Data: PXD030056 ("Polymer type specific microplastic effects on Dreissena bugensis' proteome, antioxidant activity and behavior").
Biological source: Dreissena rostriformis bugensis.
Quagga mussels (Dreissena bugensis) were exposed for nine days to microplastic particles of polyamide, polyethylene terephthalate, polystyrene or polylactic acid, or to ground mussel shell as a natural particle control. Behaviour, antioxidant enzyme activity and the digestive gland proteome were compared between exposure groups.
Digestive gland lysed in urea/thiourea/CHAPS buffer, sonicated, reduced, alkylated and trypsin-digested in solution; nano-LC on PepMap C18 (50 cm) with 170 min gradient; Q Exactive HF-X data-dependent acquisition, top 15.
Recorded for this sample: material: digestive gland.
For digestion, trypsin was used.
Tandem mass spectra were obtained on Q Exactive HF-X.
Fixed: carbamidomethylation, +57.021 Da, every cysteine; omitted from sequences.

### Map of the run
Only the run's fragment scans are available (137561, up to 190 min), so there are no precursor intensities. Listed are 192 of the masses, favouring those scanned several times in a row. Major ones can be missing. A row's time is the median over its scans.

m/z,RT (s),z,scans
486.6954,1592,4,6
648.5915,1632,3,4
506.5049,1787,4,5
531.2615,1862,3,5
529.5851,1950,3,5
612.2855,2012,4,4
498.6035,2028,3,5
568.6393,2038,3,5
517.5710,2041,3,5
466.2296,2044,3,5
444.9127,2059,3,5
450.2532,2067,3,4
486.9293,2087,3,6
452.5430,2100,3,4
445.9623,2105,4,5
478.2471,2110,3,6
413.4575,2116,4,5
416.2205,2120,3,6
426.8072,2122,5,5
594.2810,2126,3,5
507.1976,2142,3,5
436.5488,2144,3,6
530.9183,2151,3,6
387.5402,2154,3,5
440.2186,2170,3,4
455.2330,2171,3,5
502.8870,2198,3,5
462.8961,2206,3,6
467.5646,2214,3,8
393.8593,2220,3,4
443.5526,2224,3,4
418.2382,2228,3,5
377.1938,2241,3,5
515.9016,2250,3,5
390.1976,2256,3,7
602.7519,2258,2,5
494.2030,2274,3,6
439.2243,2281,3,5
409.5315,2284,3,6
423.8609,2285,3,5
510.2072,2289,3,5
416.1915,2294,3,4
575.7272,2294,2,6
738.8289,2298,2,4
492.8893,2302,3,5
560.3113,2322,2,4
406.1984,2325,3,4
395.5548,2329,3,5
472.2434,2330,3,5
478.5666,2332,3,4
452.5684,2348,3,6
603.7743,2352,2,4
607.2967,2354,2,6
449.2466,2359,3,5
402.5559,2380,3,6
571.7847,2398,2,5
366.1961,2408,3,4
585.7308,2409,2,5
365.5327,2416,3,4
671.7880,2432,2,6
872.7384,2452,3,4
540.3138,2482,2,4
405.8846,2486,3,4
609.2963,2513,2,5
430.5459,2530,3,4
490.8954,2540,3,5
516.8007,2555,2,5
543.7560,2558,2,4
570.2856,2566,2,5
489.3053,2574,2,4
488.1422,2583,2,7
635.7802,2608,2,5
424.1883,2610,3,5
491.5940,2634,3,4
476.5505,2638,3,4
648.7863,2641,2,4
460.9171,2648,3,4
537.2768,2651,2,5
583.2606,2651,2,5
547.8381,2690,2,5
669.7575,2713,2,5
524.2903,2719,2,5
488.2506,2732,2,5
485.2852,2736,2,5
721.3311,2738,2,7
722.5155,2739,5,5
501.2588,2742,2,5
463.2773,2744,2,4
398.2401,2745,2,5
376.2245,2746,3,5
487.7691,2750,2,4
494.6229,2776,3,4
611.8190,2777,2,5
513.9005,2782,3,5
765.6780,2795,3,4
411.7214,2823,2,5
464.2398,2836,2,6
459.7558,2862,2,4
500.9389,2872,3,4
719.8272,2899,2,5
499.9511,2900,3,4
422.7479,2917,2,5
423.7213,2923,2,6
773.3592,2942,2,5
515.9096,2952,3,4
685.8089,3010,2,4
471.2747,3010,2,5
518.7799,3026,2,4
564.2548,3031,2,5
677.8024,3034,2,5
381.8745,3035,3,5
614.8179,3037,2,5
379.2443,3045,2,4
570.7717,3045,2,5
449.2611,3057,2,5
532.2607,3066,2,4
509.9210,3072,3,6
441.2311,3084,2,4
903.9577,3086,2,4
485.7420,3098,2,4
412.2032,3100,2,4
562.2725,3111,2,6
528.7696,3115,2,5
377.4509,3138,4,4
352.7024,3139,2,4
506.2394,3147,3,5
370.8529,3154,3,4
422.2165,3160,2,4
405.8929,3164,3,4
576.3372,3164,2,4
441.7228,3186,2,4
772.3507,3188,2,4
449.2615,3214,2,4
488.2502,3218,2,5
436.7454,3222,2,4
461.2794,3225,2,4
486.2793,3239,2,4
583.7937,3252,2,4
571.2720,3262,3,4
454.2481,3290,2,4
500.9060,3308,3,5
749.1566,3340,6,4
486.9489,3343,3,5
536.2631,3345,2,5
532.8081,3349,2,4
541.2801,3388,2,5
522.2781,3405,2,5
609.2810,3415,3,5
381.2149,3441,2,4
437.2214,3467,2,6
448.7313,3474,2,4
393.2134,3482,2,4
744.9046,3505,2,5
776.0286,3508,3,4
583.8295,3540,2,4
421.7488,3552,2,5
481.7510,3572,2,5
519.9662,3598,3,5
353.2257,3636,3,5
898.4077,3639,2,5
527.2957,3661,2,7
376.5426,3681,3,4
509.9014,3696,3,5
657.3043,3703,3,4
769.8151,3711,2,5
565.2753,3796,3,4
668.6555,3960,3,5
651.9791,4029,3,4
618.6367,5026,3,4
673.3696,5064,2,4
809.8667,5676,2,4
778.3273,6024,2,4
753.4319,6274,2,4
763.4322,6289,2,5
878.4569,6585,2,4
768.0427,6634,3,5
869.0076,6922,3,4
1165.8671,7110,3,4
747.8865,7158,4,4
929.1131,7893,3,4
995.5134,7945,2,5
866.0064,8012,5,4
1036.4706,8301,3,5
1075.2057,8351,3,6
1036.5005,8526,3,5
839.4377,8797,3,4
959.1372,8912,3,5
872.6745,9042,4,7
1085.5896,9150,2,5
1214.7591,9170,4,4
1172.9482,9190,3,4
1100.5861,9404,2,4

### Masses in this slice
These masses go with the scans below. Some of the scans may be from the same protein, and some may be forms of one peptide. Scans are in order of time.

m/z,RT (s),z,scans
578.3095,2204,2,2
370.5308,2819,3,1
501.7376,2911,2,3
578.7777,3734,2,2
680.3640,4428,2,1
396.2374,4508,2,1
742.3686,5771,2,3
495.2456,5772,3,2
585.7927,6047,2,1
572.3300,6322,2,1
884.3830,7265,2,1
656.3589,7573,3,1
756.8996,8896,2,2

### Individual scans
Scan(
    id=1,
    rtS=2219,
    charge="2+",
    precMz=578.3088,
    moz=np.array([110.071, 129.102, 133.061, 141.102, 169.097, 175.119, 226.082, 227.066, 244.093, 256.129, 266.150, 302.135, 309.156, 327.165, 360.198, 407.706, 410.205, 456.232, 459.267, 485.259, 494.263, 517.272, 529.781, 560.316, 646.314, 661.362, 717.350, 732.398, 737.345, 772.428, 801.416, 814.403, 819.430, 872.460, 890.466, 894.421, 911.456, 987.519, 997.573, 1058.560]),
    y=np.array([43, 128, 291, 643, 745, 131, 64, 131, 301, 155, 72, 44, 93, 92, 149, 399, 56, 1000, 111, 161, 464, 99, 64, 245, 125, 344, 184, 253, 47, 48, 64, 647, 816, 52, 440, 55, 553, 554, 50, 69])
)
Candidate peptides:
- PAPASATTVGAGR [0.99]
Source protein: Protein transport protein Sec61 subunit beta (DPMN_067779, A0A9D4BLM1, Dreissena polymorpha)
Marked peaks: y9 at 819.430, b2 at 169.097, a2 at 141.102, y11 at 987.519, y11^2 at 494.263, y10 at 890.466, y7 at 661.362, y8 at 732.398, y6 at 560.316, y11-18^2 at 485.259, int(PAS) at 256.129, y4 at 360.198, y1 at 175.119, y5 at 459.267, int(APAS) at 327.165, b3 at 266.150, y12 at 1058.560, y9-18 at 801.416, y12^2 at 529.781, y10-18 at 872.460

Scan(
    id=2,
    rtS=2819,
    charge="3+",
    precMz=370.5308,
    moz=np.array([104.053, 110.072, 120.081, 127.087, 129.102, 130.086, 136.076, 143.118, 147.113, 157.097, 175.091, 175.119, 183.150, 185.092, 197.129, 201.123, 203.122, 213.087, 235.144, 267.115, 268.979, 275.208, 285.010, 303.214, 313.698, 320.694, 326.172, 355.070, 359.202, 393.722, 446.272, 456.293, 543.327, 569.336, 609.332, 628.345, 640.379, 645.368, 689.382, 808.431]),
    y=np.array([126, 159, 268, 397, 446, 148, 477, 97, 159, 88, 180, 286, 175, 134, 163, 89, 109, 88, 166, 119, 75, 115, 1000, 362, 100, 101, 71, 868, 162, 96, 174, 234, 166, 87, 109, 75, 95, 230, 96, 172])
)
Candidate peptides:
- AMVYNIDKR [0.99]
Source protein: Uncharacterized protein (DPMN_021189, A0A9D4NKB2, Dreissena polymorpha)
Marked peaks: Y immonium at 136.076, y2 at 303.214, y1 at 175.119, y5 at 645.368, a2 at 175.091, y6 at 808.431, M immonium at 104.053, y5-17 at 628.345

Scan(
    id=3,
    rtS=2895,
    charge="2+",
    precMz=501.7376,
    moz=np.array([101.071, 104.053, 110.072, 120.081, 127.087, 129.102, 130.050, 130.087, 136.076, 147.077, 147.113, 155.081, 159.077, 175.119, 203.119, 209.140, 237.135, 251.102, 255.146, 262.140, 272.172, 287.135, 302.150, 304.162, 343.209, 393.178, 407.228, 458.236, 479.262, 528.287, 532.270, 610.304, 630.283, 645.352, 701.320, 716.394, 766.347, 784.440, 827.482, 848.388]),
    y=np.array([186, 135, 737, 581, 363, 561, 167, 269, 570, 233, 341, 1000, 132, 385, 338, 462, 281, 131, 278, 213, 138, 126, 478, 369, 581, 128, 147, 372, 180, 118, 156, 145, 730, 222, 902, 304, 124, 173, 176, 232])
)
Candidate peptides:
- HVELMMDK [0.90]
Source protein: RRM domain-containing protein (DPMN_075310, A0A9D3YGT5, Dreissena polymorpha)
Marked peaks: H immonium at 110.072, y1-18 at 129.102, a2 at 209.140, y1 at 147.113, b2 at 237.135, y1-17 at 130.087, y7-17 at 848.388, y2 at 262.140, b4 at 479.262, b5 at 610.304, M immonium at 104.053, y3 at 393.178, y6 at 766.347

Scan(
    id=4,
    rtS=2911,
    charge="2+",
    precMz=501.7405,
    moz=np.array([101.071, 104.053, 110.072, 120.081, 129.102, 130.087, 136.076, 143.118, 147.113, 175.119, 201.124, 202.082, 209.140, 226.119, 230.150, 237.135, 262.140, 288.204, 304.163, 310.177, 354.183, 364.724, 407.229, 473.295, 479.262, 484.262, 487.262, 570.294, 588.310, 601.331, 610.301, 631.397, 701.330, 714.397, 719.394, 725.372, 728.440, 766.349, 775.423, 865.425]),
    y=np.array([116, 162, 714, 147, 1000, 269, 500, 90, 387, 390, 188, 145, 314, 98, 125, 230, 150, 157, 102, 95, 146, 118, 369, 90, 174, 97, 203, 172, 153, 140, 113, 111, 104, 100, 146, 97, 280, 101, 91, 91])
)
Same precursor as scan 3 and at about the same time. The peaks in common include that scan's b2, b4, b5, y1, y2 and y6.
Candidate peptides:
- HVELMMDK [0.99]
Source protein: RRM domain-containing protein (DPMN_075310, A0A9D3YGT5, Dreissena polymorpha)
Marked peaks: y1-18 at 129.102, H immonium at 110.072, y1 at 147.113, a2 at 209.140, y1-17 at 130.087, b2 at 237.135, b4 at 479.262, M immonium at 104.053, y2 at 262.140, b5 at 610.301, y6 at 766.349

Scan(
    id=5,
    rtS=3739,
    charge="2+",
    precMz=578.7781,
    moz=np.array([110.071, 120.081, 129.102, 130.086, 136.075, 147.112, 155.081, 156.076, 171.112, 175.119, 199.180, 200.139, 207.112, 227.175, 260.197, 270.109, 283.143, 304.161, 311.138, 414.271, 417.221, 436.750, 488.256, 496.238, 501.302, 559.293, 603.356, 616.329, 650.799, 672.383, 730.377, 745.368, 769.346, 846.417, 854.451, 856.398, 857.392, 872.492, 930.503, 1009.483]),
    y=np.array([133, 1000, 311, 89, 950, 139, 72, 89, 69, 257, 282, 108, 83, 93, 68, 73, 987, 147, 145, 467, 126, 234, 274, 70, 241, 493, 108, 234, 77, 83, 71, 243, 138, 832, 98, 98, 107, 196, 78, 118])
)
Candidate peptides:
- FYTEDSPGIK [0.99]
Source protein: Protein transport protein Sec61 subunit beta (DPMN_067779, A0A9D4BLM1, Dreissena polymorpha)
Marked peaks: F immonium at 120.081, a2 at 283.143, Y immonium at 136.075, y8 at 846.417, y4 at 414.271, y1-18 at 129.102, y7 at 745.368, y5 at 501.302, y6 at 616.329, b2 at 311.138, y1 at 147.112, y9 at 1009.483, y1-17 at 130.086, int(PG) at 155.081, y9-18^2 at 496.238, int(GI) at 171.112, y2 at 260.197

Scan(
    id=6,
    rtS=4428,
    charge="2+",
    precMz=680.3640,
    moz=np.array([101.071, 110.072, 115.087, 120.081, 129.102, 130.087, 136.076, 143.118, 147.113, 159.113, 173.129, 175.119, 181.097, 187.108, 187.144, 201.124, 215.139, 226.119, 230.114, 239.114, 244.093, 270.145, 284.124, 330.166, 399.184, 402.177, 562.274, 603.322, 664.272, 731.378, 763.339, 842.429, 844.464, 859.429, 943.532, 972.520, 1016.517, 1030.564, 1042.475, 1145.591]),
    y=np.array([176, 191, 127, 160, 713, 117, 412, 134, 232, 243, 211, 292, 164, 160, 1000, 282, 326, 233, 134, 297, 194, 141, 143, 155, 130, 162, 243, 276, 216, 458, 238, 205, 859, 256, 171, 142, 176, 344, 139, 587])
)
Candidate peptides:
- TLDSVLQNQSVR [0.99]
Source protein: Enoyl-CoA hydratase (DPMN_170293, A0A9D4DY32, Dreissena polymorpha)
Marked peaks: a2 at 187.144, y7 at 844.464, y10 at 1145.591, y6 at 731.378, y9 at 1030.564, b2 at 215.139, y1 at 175.119, y5 at 603.322, int(SV-28) at 159.113, Q immonium at 101.071, y8 at 943.532, int(SV) at 187.108, b3 at 330.166, b4-18 at 399.184

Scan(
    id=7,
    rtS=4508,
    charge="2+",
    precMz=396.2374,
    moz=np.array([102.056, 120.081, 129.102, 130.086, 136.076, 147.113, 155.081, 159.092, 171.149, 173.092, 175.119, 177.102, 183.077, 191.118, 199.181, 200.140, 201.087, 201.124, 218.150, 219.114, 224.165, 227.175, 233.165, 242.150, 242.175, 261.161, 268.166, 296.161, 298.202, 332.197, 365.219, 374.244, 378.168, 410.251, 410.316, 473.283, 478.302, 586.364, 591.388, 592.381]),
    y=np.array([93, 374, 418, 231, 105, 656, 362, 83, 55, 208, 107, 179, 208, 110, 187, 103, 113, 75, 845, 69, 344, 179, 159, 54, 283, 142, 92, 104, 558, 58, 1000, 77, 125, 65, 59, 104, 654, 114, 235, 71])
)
Candidate peptides:
- EALLFAK [0.95]
Source protein: Enoyl-CoA hydratase (DPMN_170293, A0A9D4DY32, Dreissena polymorpha)
Marked peaks: y3 at 365.219, y2 at 218.150, y1 at 147.113, y4 at 478.302, y1-18 at 129.102, F immonium at 120.081, y5 at 591.388, y1-17 at 130.086, b2-18 at 183.077, a2 at 173.092, int(LL-28) at 199.181, int(LL) at 227.175, int(LF-28) at 233.165, int(LF) at 261.161, b2 at 201.087, int(FA-28) at 191.118, b3-18 at 296.161, y2-18 at 200.140, a1 at 102.056, int(LLF) at 374.244, y2-17 at 201.124, int(FA) at 219.114, int(LFA) at 332.197

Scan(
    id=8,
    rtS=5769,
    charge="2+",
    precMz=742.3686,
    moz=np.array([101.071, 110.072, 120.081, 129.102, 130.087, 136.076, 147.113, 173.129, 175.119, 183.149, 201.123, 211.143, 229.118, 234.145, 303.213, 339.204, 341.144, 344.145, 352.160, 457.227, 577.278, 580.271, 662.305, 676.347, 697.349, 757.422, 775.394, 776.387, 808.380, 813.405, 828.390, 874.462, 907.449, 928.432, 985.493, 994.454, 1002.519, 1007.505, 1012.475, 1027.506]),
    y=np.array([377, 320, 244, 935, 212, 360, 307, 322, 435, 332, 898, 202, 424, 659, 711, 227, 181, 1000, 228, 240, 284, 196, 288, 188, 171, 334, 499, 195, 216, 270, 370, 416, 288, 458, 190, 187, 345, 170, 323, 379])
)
Candidate peptides:
- DLDLVDHVVEDSK [0.99]
Source protein: Enoyl-CoA hydratase (DPMN_170293, A0A9D4DY32, Dreissena polymorpha)
Marked peaks: b3 at 344.145, y1-18 at 129.102, a2 at 201.123, y2 at 234.145, y8 at 928.432, b2 at 229.118, y9 at 1027.506, H immonium at 110.072, y1 at 147.113, b8 at 907.449, y5 at 577.278, y7 at 813.405, b4 at 457.227, int(VDH) at 352.160, b7 at 808.380, y1-17 at 130.087, y6 at 676.347

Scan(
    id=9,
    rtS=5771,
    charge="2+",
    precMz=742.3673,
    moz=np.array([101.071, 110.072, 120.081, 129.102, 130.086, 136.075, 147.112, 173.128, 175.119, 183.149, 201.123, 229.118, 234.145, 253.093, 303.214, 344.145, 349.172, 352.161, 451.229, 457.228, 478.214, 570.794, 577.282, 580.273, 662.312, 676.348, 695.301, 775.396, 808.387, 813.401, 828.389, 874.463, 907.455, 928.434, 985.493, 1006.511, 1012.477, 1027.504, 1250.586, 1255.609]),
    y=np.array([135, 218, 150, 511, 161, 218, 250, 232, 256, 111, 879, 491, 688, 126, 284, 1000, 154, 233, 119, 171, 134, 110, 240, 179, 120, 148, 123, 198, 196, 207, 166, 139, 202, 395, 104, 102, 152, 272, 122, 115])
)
Same precursor as scan 8 and at about the same time. Shared peaks include scan 8's b8, y1, y2, y5, y6, y7, y8 and y9.
Candidate peptides:
- DLDLVDHVVEDSK [0.99]
Source protein: Enoyl-CoA hydratase (DPMN_170293, A0A9D4DY32, Dreissena polymorpha)
Marked peaks: b3 at 344.145, a2 at 201.123, y2 at 234.145, y1-18 at 129.102, b2 at 229.118, y8 at 928.434, y9 at 1027.504, y1 at 147.112, y5 at 577.282, int(VDH) at 352.161, H immonium at 110.072, y7 at 813.401, b8 at 907.455, b7 at 808.387, b4 at 457.228, y1-17 at 130.086, y3 at 349.172, y6 at 676.348, y4 at 478.214, int(DH) at 253.093, b11 at 1250.586, int(VDHV) at 451.229, y11 at 1255.609, y10^2 at 570.794, b9 at 1006.511

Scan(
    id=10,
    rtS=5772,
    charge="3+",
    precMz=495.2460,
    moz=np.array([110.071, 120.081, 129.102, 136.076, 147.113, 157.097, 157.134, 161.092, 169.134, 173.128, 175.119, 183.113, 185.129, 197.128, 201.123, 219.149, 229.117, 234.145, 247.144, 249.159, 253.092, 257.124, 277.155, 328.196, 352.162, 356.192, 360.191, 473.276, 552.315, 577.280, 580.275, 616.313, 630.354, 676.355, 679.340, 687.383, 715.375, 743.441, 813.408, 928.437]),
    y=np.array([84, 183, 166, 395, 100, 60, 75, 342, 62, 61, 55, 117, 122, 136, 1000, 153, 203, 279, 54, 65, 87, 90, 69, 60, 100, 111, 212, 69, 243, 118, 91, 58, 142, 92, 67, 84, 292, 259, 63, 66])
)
The same neutral mass as scan 9, in a different charge state and at about the same time. Recurring here: scan 9's b2, y1, y2, y5, y6, y7 and y8.
Candidate peptides:
- DLDLVDHVVEDSK [0.99]
Source protein: Enoyl-CoA hydratase (DPMN_170293, A0A9D4DY32, Dreissena polymorpha)
Marked peaks: a2 at 201.123, y2 at 234.145, b2 at 229.117, y1-18 at 129.102, y5 at 577.280, int(VDH) at 352.162, y1 at 147.113, y6 at 676.355, H immonium at 110.071, y8 at 928.437, y7 at 813.408

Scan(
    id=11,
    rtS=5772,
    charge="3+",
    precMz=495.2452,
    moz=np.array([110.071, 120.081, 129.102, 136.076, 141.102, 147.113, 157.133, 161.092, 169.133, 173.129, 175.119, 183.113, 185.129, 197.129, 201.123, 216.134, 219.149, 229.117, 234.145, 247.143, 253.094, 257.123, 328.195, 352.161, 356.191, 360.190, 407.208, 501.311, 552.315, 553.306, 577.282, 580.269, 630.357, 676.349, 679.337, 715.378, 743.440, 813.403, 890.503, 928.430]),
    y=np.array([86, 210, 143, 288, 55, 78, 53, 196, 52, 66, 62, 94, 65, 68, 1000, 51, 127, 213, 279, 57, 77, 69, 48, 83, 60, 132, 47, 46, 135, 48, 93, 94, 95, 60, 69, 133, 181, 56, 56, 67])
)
Same precursor as scan 10 and at about the same time. The peaks in common include that scan's b2, y1, y2, y5, y6, y7 and y8.
Candidate peptides:
- DLDLVDHVVEDSK [0.99]
Source protein: Enoyl-CoA hydratase (DPMN_170293, A0A9D4DY32, Dreissena polymorpha)
Marked peaks: a2 at 201.123, y2 at 234.145, b2 at 229.117, y1-18 at 129.102, y5 at 577.282, H immonium at 110.071, int(VDH) at 352.161, y1 at 147.113, int(DH) at 253.094, y8 at 928.430, y6 at 676.349, y7 at 813.403, y2-18 at 216.134, y7^2 at 407.208

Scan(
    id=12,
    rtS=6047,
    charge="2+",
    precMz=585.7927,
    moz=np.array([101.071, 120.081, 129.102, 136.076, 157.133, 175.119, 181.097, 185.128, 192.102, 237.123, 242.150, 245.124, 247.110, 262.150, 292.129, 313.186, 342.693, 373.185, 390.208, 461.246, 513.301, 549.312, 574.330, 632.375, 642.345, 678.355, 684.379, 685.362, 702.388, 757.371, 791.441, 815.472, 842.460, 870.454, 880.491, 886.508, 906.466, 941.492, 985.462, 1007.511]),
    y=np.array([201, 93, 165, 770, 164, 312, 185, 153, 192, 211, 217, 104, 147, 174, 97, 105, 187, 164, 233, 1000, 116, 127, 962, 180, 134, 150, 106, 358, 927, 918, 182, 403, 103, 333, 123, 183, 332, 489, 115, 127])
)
Candidate peptides:
- YTDLENFIR [0.99]
Source protein: Uncharacterized protein (DPMN_021189, A0A9D4NKB2, Dreissena polymorpha)
Marked peaks: Y immonium at 136.076, y7 at 906.466, y1 at 175.119, a2 at 237.123, y6 at 791.441, y5 at 678.355, b2-18 at 247.110, y4 at 549.312, y8 at 1007.511, F immonium at 120.081

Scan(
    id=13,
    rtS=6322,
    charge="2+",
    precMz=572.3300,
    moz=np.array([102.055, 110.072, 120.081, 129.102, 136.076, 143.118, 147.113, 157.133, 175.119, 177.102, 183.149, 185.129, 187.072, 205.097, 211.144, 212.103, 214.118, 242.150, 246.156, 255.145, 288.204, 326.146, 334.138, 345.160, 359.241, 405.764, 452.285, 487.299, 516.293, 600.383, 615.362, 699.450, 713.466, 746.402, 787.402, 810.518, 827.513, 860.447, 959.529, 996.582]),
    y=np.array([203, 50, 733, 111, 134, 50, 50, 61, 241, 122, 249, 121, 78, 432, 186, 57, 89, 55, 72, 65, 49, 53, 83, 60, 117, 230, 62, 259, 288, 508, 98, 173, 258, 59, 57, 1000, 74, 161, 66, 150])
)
Candidate peptides:
- FGEPLLQLAR [0.99]
Source protein: Enoyl-CoA hydratase (DPMN_170293, A0A9D4DY32, Dreissena polymorpha)
Marked peaks: y7 at 810.518, F immonium at 120.081, y5 at 600.383, b2 at 205.097, y4 at 487.299, y6 at 713.466, int(PL-28) at 183.149, y1 at 175.119, y7^2 at 405.764, E immonium at 102.055, int(PL) at 211.144, y9 at 996.582, a2 at 177.102, int(LA) at 185.129, y3 at 359.241, b3 at 334.138, int(GE) at 187.072, y2 at 246.156, int(PLLQ) at 452.285, int(LA-28) at 157.133, int(LQ) at 242.150

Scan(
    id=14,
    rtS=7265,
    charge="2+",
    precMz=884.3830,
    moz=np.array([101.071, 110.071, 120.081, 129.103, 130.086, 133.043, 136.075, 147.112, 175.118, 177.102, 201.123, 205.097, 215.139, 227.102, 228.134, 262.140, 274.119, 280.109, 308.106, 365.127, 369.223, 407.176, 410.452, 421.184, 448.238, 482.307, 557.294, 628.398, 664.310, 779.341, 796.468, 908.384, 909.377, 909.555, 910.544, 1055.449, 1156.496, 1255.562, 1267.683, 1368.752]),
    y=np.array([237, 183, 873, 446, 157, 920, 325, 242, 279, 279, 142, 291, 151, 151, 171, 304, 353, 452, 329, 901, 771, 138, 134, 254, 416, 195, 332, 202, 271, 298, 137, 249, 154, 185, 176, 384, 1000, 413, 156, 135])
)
Candidate peptides:
- GFCFVTFEDTDSVDK picked at isotope +1 [0.99]
Source protein: RRM domain-containing protein (DPMN_075310, A0A9D3YGT5, Dreissena polymorpha)
Marked peaks: y10 at 1156.496, C(cam) immonium at 133.043, b3 at 365.127, F immonium at 120.081, int(FC-28) at 280.109, y1-18 at 129.103, y4 at 448.238, y11 at 1255.562, y9 at 1055.449, int(FC) at 308.106, y2 at 262.140, y7 at 779.341, b2 at 205.097, a2 at 177.102, y6 at 664.310, y8 at 908.384, y1 at 147.112, y1-17 at 130.086, int(VT) at 201.123, int(CFV) at 407.176

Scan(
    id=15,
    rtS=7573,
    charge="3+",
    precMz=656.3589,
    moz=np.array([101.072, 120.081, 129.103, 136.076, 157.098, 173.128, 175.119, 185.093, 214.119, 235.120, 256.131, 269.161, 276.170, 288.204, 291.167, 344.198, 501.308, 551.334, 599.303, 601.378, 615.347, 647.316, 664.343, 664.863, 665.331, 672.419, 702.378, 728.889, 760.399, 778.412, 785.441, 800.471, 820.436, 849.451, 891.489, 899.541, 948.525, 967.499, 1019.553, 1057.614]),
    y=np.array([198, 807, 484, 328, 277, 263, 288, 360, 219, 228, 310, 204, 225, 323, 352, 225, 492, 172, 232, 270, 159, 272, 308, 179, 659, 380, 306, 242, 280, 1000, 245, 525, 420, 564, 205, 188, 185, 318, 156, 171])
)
Candidate peptides:
- HPVTSE[Methyl]ILQVFSNPISGK [0.85]
Source protein: Uncharacterized protein (DPMN_021189, A0A9D4NKB2, Dreissena polymorpha)
Marked peaks: b7 at 778.412, F immonium at 120.081, b6 at 665.331, y8 at 849.451, y5 at 501.308, y1-18 at 129.103, y3 at 291.167, y7 at 702.378, b7-18 at 760.399, b6-18 at 647.316, b2 at 235.120, b8 at 891.489, Q immonium at 101.072, y9 at 948.525, y6 at 615.347, b9 at 1019.553

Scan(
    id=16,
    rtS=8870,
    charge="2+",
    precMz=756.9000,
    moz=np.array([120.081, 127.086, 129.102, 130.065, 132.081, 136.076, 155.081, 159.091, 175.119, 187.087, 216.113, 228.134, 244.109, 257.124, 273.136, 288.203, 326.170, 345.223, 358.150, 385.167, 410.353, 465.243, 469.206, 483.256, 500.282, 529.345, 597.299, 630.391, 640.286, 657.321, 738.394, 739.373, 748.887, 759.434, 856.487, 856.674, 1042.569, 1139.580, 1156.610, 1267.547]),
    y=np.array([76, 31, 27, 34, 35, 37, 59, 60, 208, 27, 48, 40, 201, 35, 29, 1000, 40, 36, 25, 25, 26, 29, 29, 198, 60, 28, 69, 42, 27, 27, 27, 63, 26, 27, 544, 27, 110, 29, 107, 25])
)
Candidate peptides:
- GWLNWPETAIGLR [0.99]
Source protein: Enoyl-CoA hydratase (DPMN_170293, A0A9D4DY32, Dreissena polymorpha)
Marked peaks: y2 at 288.203, y8 at 856.487, y1 at 175.119, b2 at 244.109, y9 at 1042.569, y10 at 1156.610, W immonium at 159.091, a2 at 216.113, y6 at 630.391, int(LN) at 228.134, y3 at 345.223, y10-17 at 1139.580, y5 at 529.345, y7 at 759.434, b5 at 657.321, b5-17 at 640.286

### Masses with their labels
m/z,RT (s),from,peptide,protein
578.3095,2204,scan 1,PAPASATTVGAGR,Protein transport protein Sec61 subunit beta (A0A9D4BLM1)
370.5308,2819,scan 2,AMVYNIDKR,Uncharacterized protein (A0A9D4NKB2)
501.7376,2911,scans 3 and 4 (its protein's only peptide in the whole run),HVELMMDK,RRM domain-containing protein (A0A9D3YGT5) (rests on one peptide)
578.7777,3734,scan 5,FYTEDSPGIK,Protein transport protein Sec61 subunit beta (A0A9D4BLM1)
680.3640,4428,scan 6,TLDSVLQNQSVR,Enoyl-CoA hydratase (A0A9D4DY32)
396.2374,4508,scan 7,EALLFAK,Enoyl-CoA hydratase (A0A9D4DY32)
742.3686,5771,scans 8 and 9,DLDLVDHVVEDSK,Enoyl-CoA hydratase (A0A9D4DY32)
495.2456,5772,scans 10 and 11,DLDLVDHVVEDSK,Enoyl-CoA hydratase (A0A9D4DY32)
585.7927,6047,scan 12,YTDLENFIR,Uncharacterized protein (A0A9D4NKB2)
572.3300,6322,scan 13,FGEPLLQLAR,Enoyl-CoA hydratase (A0A9D4DY32)
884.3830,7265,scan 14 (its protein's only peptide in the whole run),GFCFVTFEDTDSVDK picked at isotope +1,RRM domain-containing protein (A0A9D3YGT5) (rests on one peptide)
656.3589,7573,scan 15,HPVTSE[Methyl]ILQVFSNPISGK,Uncharacterized protein (A0A9D4NKB2)
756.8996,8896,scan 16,GWLNWPETAIGLR,Enoyl-CoA hydratase (A0A9D4DY32)

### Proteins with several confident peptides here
- Scans 1 and 5: 2 peptides of Protein transport protein Sec61 subunit beta (DPMN_067779, A0A9D4BLM1, Dreissena polymorpha). These scans cover residues 2-14 and 60-69 of its 98 residues.
- Scans 2, 12 and 15: 3 peptides of Uncharacterized protein (DPMN_021189, A0A9D4NKB2, Dreissena polymorpha). These scans cover residues 21-29, 91-108 and 293-301 of its 487 residues.
- Scans 3, 4 and 14: 2 peptides of RRM domain-containing protein (DPMN_075310, A0A9D3YGT5, Dreissena polymorpha). These scans cover residues 49-56 and 63-77 of its 92 residues.
- Scans 6, 7, 8, 9, 10, 11, 13 and 16: 5 peptides of Enoyl-CoA hydratase (DPMN_170293, A0A9D4DY32, Dreissena polymorpha). These scans cover residues 37-48, 126-148, 159-165 and 174-186 of its 226 residues.